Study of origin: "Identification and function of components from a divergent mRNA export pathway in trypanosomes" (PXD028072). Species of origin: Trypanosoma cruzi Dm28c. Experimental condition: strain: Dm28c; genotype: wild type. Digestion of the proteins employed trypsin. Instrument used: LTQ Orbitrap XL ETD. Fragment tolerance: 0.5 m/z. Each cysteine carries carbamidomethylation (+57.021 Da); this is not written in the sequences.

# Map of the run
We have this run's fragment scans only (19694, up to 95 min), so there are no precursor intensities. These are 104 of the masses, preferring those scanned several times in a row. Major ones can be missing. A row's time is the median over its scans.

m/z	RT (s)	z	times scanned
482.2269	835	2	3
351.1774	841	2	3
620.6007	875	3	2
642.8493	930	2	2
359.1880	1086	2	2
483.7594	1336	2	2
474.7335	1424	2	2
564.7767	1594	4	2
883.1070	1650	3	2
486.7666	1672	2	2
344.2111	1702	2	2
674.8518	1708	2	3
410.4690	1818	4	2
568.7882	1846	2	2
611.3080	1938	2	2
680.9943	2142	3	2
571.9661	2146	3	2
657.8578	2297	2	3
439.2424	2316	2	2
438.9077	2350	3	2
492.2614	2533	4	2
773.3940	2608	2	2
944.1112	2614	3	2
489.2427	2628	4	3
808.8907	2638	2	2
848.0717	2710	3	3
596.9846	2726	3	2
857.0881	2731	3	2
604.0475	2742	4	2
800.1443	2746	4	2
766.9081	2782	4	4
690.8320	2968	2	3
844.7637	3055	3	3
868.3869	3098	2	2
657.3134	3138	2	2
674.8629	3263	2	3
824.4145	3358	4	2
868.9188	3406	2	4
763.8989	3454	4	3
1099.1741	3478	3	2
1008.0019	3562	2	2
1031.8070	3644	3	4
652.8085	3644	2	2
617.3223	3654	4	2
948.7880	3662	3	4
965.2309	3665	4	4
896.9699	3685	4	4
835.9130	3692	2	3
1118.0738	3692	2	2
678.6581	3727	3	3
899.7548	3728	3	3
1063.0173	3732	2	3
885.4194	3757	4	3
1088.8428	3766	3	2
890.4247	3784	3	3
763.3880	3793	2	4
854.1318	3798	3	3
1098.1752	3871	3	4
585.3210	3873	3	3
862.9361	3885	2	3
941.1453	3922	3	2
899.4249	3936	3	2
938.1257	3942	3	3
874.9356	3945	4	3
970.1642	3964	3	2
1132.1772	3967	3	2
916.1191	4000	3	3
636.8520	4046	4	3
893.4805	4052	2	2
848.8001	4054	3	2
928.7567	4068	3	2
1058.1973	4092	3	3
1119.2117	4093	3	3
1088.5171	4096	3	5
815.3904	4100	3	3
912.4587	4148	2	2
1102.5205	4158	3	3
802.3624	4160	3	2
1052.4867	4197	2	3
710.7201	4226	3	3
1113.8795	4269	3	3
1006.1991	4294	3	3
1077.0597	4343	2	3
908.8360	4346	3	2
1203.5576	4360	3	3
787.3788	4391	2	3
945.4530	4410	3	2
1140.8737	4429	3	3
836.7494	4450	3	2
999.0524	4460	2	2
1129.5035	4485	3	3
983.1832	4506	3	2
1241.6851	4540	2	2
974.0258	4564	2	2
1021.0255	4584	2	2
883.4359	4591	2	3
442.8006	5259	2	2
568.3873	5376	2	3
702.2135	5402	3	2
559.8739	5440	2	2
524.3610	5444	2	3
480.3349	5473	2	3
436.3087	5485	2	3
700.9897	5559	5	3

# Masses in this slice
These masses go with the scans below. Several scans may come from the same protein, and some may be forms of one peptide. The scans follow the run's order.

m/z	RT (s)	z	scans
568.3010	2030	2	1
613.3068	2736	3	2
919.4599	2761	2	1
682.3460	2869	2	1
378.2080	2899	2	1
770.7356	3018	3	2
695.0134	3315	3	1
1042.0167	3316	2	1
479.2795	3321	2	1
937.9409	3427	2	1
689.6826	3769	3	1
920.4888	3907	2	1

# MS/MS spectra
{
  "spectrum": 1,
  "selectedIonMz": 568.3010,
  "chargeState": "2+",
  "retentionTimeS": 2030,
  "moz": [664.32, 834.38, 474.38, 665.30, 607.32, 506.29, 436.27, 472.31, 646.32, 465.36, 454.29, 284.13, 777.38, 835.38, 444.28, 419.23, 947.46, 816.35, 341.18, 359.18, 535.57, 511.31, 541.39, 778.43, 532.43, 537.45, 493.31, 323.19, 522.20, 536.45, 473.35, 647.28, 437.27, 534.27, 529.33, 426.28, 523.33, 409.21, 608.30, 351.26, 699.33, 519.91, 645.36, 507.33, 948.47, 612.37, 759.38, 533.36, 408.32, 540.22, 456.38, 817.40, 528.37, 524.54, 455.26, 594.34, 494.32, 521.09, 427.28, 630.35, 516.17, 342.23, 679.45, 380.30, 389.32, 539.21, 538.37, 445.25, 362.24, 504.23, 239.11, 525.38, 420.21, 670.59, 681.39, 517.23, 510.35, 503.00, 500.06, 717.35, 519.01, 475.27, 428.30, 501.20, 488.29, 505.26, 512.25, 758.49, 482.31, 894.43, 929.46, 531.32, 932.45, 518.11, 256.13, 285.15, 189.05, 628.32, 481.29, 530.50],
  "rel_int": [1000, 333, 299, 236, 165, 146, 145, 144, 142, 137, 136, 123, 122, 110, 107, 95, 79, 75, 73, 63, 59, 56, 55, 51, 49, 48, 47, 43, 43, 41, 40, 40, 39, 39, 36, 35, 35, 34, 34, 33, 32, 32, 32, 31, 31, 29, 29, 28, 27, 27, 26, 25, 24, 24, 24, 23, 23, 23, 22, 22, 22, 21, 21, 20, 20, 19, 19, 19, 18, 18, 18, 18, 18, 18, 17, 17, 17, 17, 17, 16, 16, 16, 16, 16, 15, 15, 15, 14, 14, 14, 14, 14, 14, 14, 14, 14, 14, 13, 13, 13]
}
Peak annotations: 664.32 = y8, 834.38 = y10, 474.38 = y11^2, 665.30 = y8 isotope, 607.32 = y7, 506.29 = y6, 472.31 = b5, 646.32 = y8-18, 465.36 = y11-18^2, 454.29 = b5-18, 284.13 = b3-18, 777.38 = y9, 835.38 = y10 isotope, 444.28 = a5, 419.23 = y5, 947.46 = y11, 816.35 = y10-18, 341.18 = b4-18, 359.18 = b4, 511.31 = b6-18, 778.43 = y9 isotope, 473.35 = b5 isotope, 529.33 = b6, 608.30 = y7 isotope, 699.33 = b8-18, 507.33 = y6 isotope, 948.47 = y11 isotope, 612.37 = b7-18, 759.38 = y9-18, 630.35 = b7, 420.21 = y5 isotope, 512.25 = b6-18 isotope, 530.50 = b6 isotope
Likeliest peptide: STLGLGTSGGTGK [99%]
Protein: Mitochondrial carrier protein (TCDM_00031, V5BT68)

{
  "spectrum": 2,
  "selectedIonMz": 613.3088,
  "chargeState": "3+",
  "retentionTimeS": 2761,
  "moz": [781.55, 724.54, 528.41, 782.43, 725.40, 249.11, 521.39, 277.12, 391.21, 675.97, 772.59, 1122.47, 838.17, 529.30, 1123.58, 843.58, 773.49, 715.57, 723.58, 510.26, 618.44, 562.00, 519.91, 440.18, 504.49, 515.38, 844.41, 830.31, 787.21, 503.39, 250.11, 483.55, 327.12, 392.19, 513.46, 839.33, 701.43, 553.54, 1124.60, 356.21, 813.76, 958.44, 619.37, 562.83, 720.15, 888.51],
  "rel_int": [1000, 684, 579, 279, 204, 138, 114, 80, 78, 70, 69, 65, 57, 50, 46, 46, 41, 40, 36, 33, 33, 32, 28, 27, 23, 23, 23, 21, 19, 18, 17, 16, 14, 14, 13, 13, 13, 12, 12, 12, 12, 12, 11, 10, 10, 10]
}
Peak annotations: 781.55 = y13^2, 724.54 = y12^2, 249.11 = a2, 521.39 = y13^3, 277.12 = b2, 391.21 = b3, 675.97 = y11^2, 772.59 = y13-18^2, 1122.47 = y9, 1123.58 = y9 isotope, 562.00 = y9^2, 392.19 = b3 isotope
Likeliest peptide: YLNPDIPHTNSYYLK [99%]
Protein: Mitochondrial carrier protein (TCDM_00031, V5BT68)

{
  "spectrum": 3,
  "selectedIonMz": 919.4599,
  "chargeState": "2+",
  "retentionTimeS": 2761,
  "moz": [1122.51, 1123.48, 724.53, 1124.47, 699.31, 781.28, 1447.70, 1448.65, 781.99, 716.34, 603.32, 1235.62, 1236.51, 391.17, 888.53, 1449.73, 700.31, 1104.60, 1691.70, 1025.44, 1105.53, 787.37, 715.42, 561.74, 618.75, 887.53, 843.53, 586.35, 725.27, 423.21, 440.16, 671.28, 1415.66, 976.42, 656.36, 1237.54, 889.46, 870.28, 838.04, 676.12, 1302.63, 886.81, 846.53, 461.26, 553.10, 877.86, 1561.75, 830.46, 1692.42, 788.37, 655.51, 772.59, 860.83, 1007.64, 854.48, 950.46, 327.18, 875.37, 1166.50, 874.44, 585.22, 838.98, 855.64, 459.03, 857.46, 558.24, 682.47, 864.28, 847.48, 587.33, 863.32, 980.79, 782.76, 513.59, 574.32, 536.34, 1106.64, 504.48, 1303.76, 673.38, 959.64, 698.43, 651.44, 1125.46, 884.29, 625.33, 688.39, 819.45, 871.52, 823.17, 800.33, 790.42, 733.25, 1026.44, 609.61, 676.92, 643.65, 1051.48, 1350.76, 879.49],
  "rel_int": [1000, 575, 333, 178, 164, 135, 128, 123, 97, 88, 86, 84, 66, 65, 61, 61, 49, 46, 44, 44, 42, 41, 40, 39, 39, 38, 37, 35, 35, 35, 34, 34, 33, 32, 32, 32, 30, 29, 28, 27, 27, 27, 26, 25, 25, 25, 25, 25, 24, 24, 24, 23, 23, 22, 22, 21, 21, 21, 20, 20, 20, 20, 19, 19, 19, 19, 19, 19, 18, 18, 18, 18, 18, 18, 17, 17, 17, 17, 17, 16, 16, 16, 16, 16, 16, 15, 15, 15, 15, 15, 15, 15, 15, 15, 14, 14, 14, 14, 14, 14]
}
The same neutral mass as scan 2, in a different charge state and at about the same time. Shared peaks include scan 2's b3, y9, y9^2, y12^2 and y13^2.
Peak annotations: 1122.51 = y9, 1123.48 = y9 isotope, 724.53 = y12^2, 699.31 = b6-17, 781.28 = y13^2, 1447.70 = y12, 1448.65 = y12 isotope, 716.34 = b6, 603.32 = b5, 1235.62 = y10, 1236.51 = y10 isotope, 391.17 = b3, 888.53 = y7, 700.31 = b6-17 isotope, 1104.60 = y9-18, 1691.70 = b14, 1025.44 = y8, 787.37 = y6, 561.74 = y9^2, 586.35 = y4, 423.21 = y3, 1415.66 = b12, 656.36 = y5-17, 889.46 = y7 isotope, 788.37 = y6 isotope, 950.46 = b8, 587.33 = y4 isotope, 673.38 = y5, 1026.44 = y8 isotope
Likeliest peptide: YLNPDIPHTNSYYLK [99%]
Protein: Mitochondrial carrier protein (TCDM_00031, V5BT68)

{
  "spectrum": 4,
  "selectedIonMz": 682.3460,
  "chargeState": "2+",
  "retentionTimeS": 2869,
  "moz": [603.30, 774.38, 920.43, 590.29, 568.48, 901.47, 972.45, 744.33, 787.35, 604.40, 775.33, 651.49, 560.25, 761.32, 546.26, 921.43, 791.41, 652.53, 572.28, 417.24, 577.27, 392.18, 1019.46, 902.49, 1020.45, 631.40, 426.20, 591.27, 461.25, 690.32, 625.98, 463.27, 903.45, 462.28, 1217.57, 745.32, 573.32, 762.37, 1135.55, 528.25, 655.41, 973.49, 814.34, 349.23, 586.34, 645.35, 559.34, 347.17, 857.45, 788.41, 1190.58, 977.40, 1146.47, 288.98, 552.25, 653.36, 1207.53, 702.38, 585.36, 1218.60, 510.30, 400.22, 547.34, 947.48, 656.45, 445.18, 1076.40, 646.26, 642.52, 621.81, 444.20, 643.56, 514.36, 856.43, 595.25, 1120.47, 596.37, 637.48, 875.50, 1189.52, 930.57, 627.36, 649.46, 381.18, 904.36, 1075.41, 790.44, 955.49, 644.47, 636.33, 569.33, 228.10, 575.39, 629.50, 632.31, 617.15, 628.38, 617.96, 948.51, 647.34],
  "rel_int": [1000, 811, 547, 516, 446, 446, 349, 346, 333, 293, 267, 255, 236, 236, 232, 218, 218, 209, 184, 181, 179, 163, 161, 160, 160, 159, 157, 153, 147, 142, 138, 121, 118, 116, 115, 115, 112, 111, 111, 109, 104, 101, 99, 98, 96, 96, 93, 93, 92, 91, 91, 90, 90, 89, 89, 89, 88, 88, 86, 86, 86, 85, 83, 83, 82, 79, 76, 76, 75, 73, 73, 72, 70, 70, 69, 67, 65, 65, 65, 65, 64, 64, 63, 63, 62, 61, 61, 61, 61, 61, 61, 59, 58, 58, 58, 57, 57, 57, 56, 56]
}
Peak annotations: 603.30 = y6, 568.48 = y11^2, 901.47 = y9, 972.45 = y10, 744.33 = b7-17, 787.35 = y8, 604.40 = y6 isotope, 560.25 = b5-17, 761.32 = b7, 546.26 = y5, 417.24 = y4, 577.27 = b5, 392.18 = b3, 902.49 = y9 isotope, 690.32 = b6, 463.27 = b4, 1217.57 = b12, 745.32 = b7-17 isotope, 762.37 = b7 isotope, 1135.55 = y11, 528.25 = y5-18, 973.49 = y10 isotope, 559.34 = b5-18 or y11-18^2, 788.41 = y8 isotope, 1146.47 = b11, 1218.60 = b12 isotope, 400.22 = y4-17, 547.34 = y5 isotope, 947.48 = b9, 445.18 = b4-18, 1075.41 = b10, 790.44 = a8, 955.49 = y10-17, 948.51 = b9 isotope
Likeliest peptide: DLYANLAGEQAAK [99%]
Protein: Mitochondrial carrier protein (TCDM_00031, V5BT68)

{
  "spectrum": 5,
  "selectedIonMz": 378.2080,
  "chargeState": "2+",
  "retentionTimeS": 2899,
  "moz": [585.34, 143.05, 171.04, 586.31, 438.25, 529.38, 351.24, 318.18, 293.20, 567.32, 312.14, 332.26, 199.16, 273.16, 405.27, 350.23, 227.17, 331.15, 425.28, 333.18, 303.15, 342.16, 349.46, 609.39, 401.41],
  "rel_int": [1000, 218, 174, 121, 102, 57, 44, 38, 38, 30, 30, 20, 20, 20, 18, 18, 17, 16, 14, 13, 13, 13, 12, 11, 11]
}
Peak annotations: 585.34 = y5, 143.05 = a2, 171.04 = b2, 586.31 = y5 isotope, 438.25 = y4, 351.24 = y3, 318.18 = b3, 293.20 = y5^2, 567.32 = y5-18, 405.27 = b4
Likeliest peptide: GIFSGFK [99%]
Protein: Mitochondrial carrier protein (TCDM_00031, V5BT68)

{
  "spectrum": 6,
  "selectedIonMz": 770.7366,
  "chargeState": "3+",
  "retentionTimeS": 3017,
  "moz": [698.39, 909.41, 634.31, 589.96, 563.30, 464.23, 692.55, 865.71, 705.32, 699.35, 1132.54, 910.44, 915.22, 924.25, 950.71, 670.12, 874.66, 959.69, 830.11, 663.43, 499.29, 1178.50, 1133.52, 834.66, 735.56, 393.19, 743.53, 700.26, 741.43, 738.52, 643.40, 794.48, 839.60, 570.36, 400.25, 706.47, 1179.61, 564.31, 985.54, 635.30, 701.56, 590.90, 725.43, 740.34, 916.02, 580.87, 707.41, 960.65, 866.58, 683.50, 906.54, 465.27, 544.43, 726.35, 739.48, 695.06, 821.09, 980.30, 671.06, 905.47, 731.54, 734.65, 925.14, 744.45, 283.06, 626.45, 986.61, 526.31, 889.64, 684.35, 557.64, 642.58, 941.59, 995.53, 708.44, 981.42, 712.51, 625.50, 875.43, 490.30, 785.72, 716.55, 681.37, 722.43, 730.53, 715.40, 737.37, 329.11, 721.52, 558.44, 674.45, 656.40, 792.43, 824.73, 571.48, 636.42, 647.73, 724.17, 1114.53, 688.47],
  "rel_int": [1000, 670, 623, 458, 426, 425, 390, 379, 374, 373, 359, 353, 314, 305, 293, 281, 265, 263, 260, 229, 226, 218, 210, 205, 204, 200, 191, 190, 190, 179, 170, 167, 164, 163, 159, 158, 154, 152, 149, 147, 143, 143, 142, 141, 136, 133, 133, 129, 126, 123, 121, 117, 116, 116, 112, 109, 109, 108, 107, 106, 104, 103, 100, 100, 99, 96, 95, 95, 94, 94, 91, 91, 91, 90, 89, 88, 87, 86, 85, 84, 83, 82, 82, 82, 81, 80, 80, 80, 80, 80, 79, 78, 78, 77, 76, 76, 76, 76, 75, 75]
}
Peak annotations: 909.41 = y9, 634.31 = y6, 589.96 = y12^2, 563.30 = y5, 464.23 = y4, 692.55 = b14-18^2, 705.32 = y7, 1132.54 = b11, 910.44 = y9 isotope, 924.25 = b19^2, 874.66 = b18^2, 959.69 = b20^2, 663.43 = y13^2, 1178.50 = y12, 1133.52 = b11 isotope, 834.66 = y17^2, 393.19 = y3, 643.40 = b6, 706.47 = y7 isotope, 1179.61 = y12 isotope, 564.31 = y5 isotope, 985.54 = b10, 635.30 = y6 isotope, 701.56 = b14^2, 740.34 = b7, 465.27 = y4 isotope, 986.61 = b10 isotope, 1114.53 = b11-18
Likeliest peptide: VKVQTSPSGTFPTAFGAAVAAM[+15.9949]R [99%]
Protein: Mitochondrial carrier protein (TCDM_00031, V5BT68)

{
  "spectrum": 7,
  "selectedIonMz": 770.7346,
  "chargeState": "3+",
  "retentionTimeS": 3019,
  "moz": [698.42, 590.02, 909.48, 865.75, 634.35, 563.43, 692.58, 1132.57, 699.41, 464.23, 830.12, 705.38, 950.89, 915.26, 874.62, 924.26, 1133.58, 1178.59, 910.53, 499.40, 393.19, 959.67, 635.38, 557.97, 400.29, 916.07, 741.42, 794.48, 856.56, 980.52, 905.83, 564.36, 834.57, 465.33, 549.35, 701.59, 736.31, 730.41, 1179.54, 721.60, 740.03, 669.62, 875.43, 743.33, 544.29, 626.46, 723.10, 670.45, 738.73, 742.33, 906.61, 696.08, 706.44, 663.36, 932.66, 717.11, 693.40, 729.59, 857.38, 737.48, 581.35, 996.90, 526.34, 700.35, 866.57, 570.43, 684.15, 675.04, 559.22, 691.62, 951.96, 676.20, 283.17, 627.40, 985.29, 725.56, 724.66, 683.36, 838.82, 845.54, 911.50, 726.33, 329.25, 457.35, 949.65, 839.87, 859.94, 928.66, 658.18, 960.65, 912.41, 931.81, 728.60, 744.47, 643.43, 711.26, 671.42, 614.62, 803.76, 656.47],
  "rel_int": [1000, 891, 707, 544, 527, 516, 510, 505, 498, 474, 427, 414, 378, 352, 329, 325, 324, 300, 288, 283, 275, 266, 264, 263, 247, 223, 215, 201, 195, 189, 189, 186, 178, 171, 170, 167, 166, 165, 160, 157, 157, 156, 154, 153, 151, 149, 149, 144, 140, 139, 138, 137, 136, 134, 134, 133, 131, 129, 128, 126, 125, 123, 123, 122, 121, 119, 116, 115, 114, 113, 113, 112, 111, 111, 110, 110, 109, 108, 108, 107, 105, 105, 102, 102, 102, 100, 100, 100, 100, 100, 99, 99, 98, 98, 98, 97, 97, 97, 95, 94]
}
Same precursor as scan 6 and at about the same time. The peaks in common include scan 6's y5, y6, y7, y9, y12, y12^2, y13^2 and y17^2.
Peak annotations: 590.02 = y12^2, 909.48 = y9, 634.35 = y6, 563.43 = y5, 692.58 = b14-18^2, 1132.57 = b11, 464.23 = y4, 830.12 = b17-18^2, 705.38 = y7, 874.62 = b18^2, 924.26 = b19^2, 1133.58 = b11 isotope, 1178.59 = y12, 910.53 = y9 isotope, 393.19 = y3, 959.67 = b20^2, 635.38 = y6 isotope, 980.52 = y10, 564.36 = y5 isotope, 834.57 = y17^2, 465.33 = y4 isotope, 701.59 = b14^2, 1179.54 = y12 isotope, 706.44 = y7 isotope, 663.36 = y13^2, 928.66 = y19^2, 643.43 = b6
Likeliest peptide: VKVQTSPSGTFPTAFGAAVAAM[+15.9949]R [99%]
Protein: Mitochondrial carrier protein (TCDM_00031, V5BT68)

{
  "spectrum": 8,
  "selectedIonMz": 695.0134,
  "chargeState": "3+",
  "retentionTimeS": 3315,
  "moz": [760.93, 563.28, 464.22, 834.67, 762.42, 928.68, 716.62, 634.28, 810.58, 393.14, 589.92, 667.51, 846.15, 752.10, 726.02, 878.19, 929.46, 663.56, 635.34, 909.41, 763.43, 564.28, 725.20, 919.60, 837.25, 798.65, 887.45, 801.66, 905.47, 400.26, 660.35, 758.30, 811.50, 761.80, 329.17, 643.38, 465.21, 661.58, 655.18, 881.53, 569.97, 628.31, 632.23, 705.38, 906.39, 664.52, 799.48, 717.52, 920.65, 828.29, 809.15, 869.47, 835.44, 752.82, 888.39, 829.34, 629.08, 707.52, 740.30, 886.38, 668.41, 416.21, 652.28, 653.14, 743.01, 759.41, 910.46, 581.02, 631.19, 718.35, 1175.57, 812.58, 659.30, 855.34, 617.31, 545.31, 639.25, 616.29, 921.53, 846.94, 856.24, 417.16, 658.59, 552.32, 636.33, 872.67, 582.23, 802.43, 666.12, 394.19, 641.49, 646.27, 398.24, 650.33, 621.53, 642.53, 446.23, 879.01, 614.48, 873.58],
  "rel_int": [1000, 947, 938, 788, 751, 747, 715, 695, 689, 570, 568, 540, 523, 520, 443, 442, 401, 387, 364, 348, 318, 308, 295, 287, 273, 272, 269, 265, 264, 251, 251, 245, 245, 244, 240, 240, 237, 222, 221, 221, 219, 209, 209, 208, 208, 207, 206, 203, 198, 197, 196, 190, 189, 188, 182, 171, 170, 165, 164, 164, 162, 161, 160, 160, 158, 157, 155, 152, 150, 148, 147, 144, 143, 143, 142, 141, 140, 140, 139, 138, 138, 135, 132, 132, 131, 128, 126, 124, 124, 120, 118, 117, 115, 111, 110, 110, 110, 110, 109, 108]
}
Compared with scan 7, the neutral mass is about 227.16 Da lighter. Shared peaks include scan 7's y5, y6, y7, y9, y12^2, y13^2, y17^2 and y19^2. Shifted by that mass, divided by the ion's charge: scan 7's b6 to 416.21 (b4 here), b11 to 905.47 (b9 here), b18^2 to 760.93 (b16^2 here), b19^2 to 810.58 (b17^2 here), b20^2 to 846.15 (b18^2 here).
Peak annotations: 760.93 = b16^2, 563.28 = y5, 464.22 = y4, 834.67 = y17^2, 762.42 = y8, 928.68 = y19^2, 634.28 = y6, 810.58 = b17^2, 393.14 = y3, 589.92 = y12^2, 846.15 = b18^2, 878.19 = y18^2, 663.56 = y13^2, 635.34 = y6 isotope, 909.41 = y9, 763.43 = y8 isotope, 564.28 = y5 isotope, 905.47 = b9, 758.30 = b8, 329.17 = b3, 465.21 = y4 isotope, 881.53 = b19^2, 705.38 = y7, 740.30 = b8-18, 416.21 = b4, 759.41 = b8 isotope, 910.46 = y9 isotope, 617.31 = y6-17, 545.31 = y5-18, 639.25 = b7-18, 616.29 = y6-18, 552.32 = b11^2, 394.19 = y3 isotope, 446.23 = y4-18
Likeliest peptide: VQTSPSGTFPTAFGAAVAAM[+15.9949]R [99%]
Protein: Mitochondrial carrier protein (TCDM_00031, V5BT68)

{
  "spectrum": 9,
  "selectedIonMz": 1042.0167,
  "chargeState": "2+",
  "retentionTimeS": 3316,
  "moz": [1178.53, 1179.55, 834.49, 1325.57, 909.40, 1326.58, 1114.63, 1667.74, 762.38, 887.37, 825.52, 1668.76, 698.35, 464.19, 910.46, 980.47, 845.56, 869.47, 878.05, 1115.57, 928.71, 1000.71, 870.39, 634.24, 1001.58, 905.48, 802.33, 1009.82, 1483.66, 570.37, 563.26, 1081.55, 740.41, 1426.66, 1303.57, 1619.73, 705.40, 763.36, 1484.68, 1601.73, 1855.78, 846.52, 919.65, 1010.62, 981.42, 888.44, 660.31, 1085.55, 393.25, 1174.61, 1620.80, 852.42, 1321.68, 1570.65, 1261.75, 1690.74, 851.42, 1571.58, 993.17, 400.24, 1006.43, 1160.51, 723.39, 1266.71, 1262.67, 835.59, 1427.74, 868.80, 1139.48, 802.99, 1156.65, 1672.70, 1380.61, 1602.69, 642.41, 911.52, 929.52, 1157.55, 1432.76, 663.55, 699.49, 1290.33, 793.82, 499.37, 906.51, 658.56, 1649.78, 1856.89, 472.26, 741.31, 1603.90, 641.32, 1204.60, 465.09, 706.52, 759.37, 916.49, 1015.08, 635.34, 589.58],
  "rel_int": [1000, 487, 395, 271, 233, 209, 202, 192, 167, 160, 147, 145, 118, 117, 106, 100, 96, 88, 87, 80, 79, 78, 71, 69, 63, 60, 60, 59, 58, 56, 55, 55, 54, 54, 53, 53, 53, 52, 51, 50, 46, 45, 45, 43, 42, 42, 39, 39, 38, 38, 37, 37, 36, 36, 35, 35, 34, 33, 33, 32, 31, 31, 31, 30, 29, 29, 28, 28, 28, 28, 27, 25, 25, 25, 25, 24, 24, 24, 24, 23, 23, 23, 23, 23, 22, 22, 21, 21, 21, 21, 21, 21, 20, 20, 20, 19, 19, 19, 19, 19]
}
Same neutral mass as scan 8, at another charge and at about the same time. The peaks in common include scan 8's y4, y5, y6, y7, y8, y9, y17^2 and y18^2.
Peak annotations: 1178.53 = y12, 1179.55 = y12 isotope, 834.49 = y17^2, 1325.57 = y13, 909.40 = y9, 1326.58 = y13 isotope, 1667.74 = y17, 762.38 = y8, 887.37 = b9-18, 825.52 = y17-18^2, 1668.76 = y17 isotope, 464.19 = y4, 910.46 = y9 isotope, 980.47 = y10, 878.05 = y18^2, 634.24 = y6, 905.48 = b9, 1483.66 = y15, 563.26 = y5, 1081.55 = y11, 740.41 = b8-18, 1426.66 = y14, 1303.57 = b13-18, 1619.73 = b17, 705.40 = y7, 763.36 = y8 isotope, 1484.68 = y15 isotope, 1601.73 = b17-18, 1855.78 = y19, 981.42 = y10 isotope, 1085.55 = b11-18, 393.25 = y3, 1174.61 = b12, 1620.80 = b17 isotope, 1321.68 = b13, 1570.65 = y16, 1690.74 = b18, 1571.58 = y16 isotope, 1160.51 = y12-18, 1427.74 = y14 isotope, 1672.70 = b18-18, 906.51 = b9 isotope, 1649.78 = y17-18, 1856.89 = y19 isotope, 465.09 = y4 isotope, 706.52 = y7 isotope, 635.34 = y6 isotope
Likeliest peptide: VQTSPSGTFPTAFGAAVAAM[+15.9949]R [99%]
Protein: Mitochondrial carrier protein (TCDM_00031, V5BT68)

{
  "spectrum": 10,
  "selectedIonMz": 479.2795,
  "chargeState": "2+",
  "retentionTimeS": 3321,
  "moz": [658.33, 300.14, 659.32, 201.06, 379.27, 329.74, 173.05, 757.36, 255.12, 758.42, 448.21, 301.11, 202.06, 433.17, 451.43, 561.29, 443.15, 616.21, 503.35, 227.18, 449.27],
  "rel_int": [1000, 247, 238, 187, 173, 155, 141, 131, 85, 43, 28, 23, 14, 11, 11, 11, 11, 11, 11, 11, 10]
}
Peak annotations: 658.33 = y5, 300.14 = b3, 659.32 = y5 isotope, 201.06 = b2, 379.27 = y6^2 or b4-18, 329.74 = y5^2, 173.05 = a2, 757.36 = y6, 758.42 = y6 isotope, 448.21 = y3, 449.27 = y3 isotope
Likeliest peptide: SLVPLWSR [99%]
Protein: Mitochondrial carrier protein (TCDM_00031, V5BT68)

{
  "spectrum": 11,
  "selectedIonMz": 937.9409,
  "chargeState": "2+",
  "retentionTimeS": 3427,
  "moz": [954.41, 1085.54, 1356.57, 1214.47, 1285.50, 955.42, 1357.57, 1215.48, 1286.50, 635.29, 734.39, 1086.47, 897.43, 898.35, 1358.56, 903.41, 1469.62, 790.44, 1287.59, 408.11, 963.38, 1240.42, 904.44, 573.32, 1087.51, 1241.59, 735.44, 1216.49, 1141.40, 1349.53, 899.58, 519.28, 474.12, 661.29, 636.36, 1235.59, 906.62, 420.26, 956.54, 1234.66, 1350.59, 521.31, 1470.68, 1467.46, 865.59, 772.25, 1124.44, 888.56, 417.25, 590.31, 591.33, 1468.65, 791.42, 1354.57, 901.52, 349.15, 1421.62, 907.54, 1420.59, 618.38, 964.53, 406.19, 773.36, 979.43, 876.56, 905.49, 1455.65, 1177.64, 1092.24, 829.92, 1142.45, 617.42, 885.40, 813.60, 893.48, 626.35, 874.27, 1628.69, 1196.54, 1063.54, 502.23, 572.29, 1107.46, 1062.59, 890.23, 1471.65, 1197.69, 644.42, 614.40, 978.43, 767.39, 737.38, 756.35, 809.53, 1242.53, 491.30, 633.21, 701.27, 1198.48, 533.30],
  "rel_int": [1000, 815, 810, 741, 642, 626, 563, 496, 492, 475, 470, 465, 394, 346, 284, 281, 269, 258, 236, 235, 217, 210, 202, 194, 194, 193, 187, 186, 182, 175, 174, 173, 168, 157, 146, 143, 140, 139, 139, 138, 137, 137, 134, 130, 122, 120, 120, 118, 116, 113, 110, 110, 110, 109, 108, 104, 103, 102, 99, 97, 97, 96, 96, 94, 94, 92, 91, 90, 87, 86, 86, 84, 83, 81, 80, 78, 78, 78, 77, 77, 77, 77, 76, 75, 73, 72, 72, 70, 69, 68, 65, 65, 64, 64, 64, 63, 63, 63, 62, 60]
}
Peak annotations: 954.41 = y8, 1085.54 = y9, 1356.57 = y12, 1214.47 = y10, 1285.50 = y11, 955.42 = y8 isotope, 1357.57 = y12 isotope, 1215.48 = y10 isotope, 1286.50 = y11 isotope, 635.29 = y5, 734.39 = y6, 1086.47 = y9 isotope, 897.43 = y7, 903.41 = b9-18, 1469.62 = y13, 790.44 = b8 or y14-18^2, 408.11 = y3, 1240.42 = b12, 904.44 = b9-18 isotope, 1241.59 = b12 isotope, 1141.40 = b11, 519.28 = b5, 661.29 = b7, 636.36 = y5 isotope, 521.31 = y4, 1470.68 = y13 isotope, 772.25 = b8-18, 1124.44 = b11-17, 590.31 = b6, 1354.57 = b13, 406.19 = b4, 1142.45 = b11 isotope, 1196.54 = y10-18, 502.23 = b5-17, 572.29 = b6-18, 1197.69 = y10-18 isotope, 978.43 = b10, 491.30 = a5, 633.21 = a7
Likeliest peptide: GYGQIAAEMGYVNLCTK [99%]
Protein: Mitochondrial carrier protein (TCDM_00031, V5BT68)

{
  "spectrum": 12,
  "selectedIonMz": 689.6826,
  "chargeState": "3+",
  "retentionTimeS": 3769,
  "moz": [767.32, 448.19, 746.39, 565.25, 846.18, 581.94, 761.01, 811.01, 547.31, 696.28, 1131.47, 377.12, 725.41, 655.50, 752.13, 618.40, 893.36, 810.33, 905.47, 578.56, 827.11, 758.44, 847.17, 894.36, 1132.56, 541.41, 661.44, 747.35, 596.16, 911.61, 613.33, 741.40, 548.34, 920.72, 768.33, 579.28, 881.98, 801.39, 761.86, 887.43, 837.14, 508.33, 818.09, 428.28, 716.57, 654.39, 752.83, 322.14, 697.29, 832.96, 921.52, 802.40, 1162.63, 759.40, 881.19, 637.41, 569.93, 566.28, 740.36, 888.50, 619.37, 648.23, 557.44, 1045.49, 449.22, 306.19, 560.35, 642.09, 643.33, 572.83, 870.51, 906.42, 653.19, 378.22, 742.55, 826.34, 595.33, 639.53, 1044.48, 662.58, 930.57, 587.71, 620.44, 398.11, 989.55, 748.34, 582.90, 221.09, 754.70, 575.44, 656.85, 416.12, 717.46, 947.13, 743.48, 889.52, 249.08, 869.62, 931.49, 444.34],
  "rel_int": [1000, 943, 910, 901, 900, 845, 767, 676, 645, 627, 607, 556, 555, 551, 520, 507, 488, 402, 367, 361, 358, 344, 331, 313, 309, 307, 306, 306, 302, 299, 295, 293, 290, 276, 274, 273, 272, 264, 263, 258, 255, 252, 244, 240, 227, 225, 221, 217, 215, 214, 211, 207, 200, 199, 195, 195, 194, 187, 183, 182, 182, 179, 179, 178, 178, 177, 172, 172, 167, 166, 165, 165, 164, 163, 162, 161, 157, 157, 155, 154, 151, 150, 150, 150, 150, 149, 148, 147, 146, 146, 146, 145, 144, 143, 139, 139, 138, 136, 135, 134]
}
Against scan 8, this peptide measures about 15.99 Da lighter. Shared peaks include that scan's b4, b8, b9, b16^2, b17^2 and b18^2. Shifted by that mass: that scan's y3 to 377.12, y4 to 448.19, y5 to 547.31, y6 to 618.40, y8 to 746.39.
Peak annotations: 448.19 = y4, 746.39 = y8, 846.18 = b18^2, 581.94 = y12^2, 761.01 = b16^2, 547.31 = y5, 377.12 = y3, 725.41 = b15^2, 655.50 = y13^2, 752.13 = b16-18^2, 618.40 = y6, 893.36 = y9, 810.33 = b17^2, 905.47 = b9, 758.44 = b8, 894.36 = y9 isotope, 661.44 = b13^2, 747.35 = y8 isotope, 548.34 = y5 isotope, 920.72 = y19^2, 887.43 = b9-18, 1162.63 = y12, 759.40 = b8 isotope, 740.36 = b8-18, 888.50 = b9-18 isotope, 619.37 = y6 isotope, 449.22 = y4 isotope, 306.19 = y2, 906.42 = b9 isotope, 378.22 = y3 isotope, 826.34 = y17^2, 587.71 = b12^2, 416.12 = b4, 947.13 = b20^2
Likeliest peptide: VQTSPSGTFPTAFGAAVAAMR [99%]
Protein: Mitochondrial carrier protein (TCDM_00031, V5BT68)

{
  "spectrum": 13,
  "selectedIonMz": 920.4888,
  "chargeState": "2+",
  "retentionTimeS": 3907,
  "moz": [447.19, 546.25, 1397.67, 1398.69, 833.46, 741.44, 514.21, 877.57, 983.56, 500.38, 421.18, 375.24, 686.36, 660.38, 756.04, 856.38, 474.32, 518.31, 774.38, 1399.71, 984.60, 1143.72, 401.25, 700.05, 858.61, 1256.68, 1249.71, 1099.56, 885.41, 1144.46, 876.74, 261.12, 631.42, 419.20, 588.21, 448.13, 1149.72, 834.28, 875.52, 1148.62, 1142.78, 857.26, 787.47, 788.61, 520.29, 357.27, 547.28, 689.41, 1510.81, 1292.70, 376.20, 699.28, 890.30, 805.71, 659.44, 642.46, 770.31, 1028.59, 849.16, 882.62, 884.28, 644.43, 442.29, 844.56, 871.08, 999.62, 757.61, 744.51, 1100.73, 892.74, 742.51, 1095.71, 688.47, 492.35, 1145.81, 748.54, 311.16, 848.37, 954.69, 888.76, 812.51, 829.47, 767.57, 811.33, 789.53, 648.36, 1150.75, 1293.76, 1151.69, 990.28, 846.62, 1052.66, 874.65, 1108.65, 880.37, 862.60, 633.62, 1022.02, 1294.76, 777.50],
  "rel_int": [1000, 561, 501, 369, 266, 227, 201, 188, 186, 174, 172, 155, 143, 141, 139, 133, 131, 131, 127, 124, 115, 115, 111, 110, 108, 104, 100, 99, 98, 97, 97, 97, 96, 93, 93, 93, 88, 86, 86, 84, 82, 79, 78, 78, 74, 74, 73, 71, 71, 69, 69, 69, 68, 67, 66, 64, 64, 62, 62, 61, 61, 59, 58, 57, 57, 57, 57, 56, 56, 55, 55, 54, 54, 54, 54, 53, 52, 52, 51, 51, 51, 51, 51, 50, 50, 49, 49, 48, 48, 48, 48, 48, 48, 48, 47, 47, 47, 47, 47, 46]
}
Peak annotations: none made
Likeliest peptide: not identified

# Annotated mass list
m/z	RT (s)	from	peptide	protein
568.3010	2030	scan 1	STLGLGTSGGTGK	Mitochondrial carrier protein (V5BT68)
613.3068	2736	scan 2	YLNPDIPHTNSYYLK	Mitochondrial carrier protein (V5BT68)
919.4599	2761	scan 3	YLNPDIPHTNSYYLK	Mitochondrial carrier protein (V5BT68)
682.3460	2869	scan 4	DLYANLAGEQAAK	Mitochondrial carrier protein (V5BT68)
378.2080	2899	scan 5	GIFSGFK	Mitochondrial carrier protein (V5BT68)
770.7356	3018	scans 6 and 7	VKVQTSPSGTFPTAFGAAVAAM[+15.9949]R	Mitochondrial carrier protein (V5BT68)
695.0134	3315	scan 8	VQTSPSGTFPTAFGAAVAAM[+15.9949]R	Mitochondrial carrier protein (V5BT68)
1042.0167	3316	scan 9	VQTSPSGTFPTAFGAAVAAM[+15.9949]R	Mitochondrial carrier protein (V5BT68)
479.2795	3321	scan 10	SLVPLWSR	Mitochondrial carrier protein (V5BT68)
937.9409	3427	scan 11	GYGQIAAEMGYVNLCTK	Mitochondrial carrier protein (V5BT68)
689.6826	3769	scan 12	VQTSPSGTFPTAFGAAVAAMR	Mitochondrial carrier protein (V5BT68)
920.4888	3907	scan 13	unknown	-

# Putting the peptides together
- Scans 1, 2, 3, 4, 5, 6, 7, 8, 9, 10, 11 and 12: 8 peptides of Mitochondrial carrier protein (TCDM_00031, V5BT68). These scans cover residues 11-25, 60-66, 106-118, 148-170, 181-188, 262-278 and 303-315 of its 316 residues.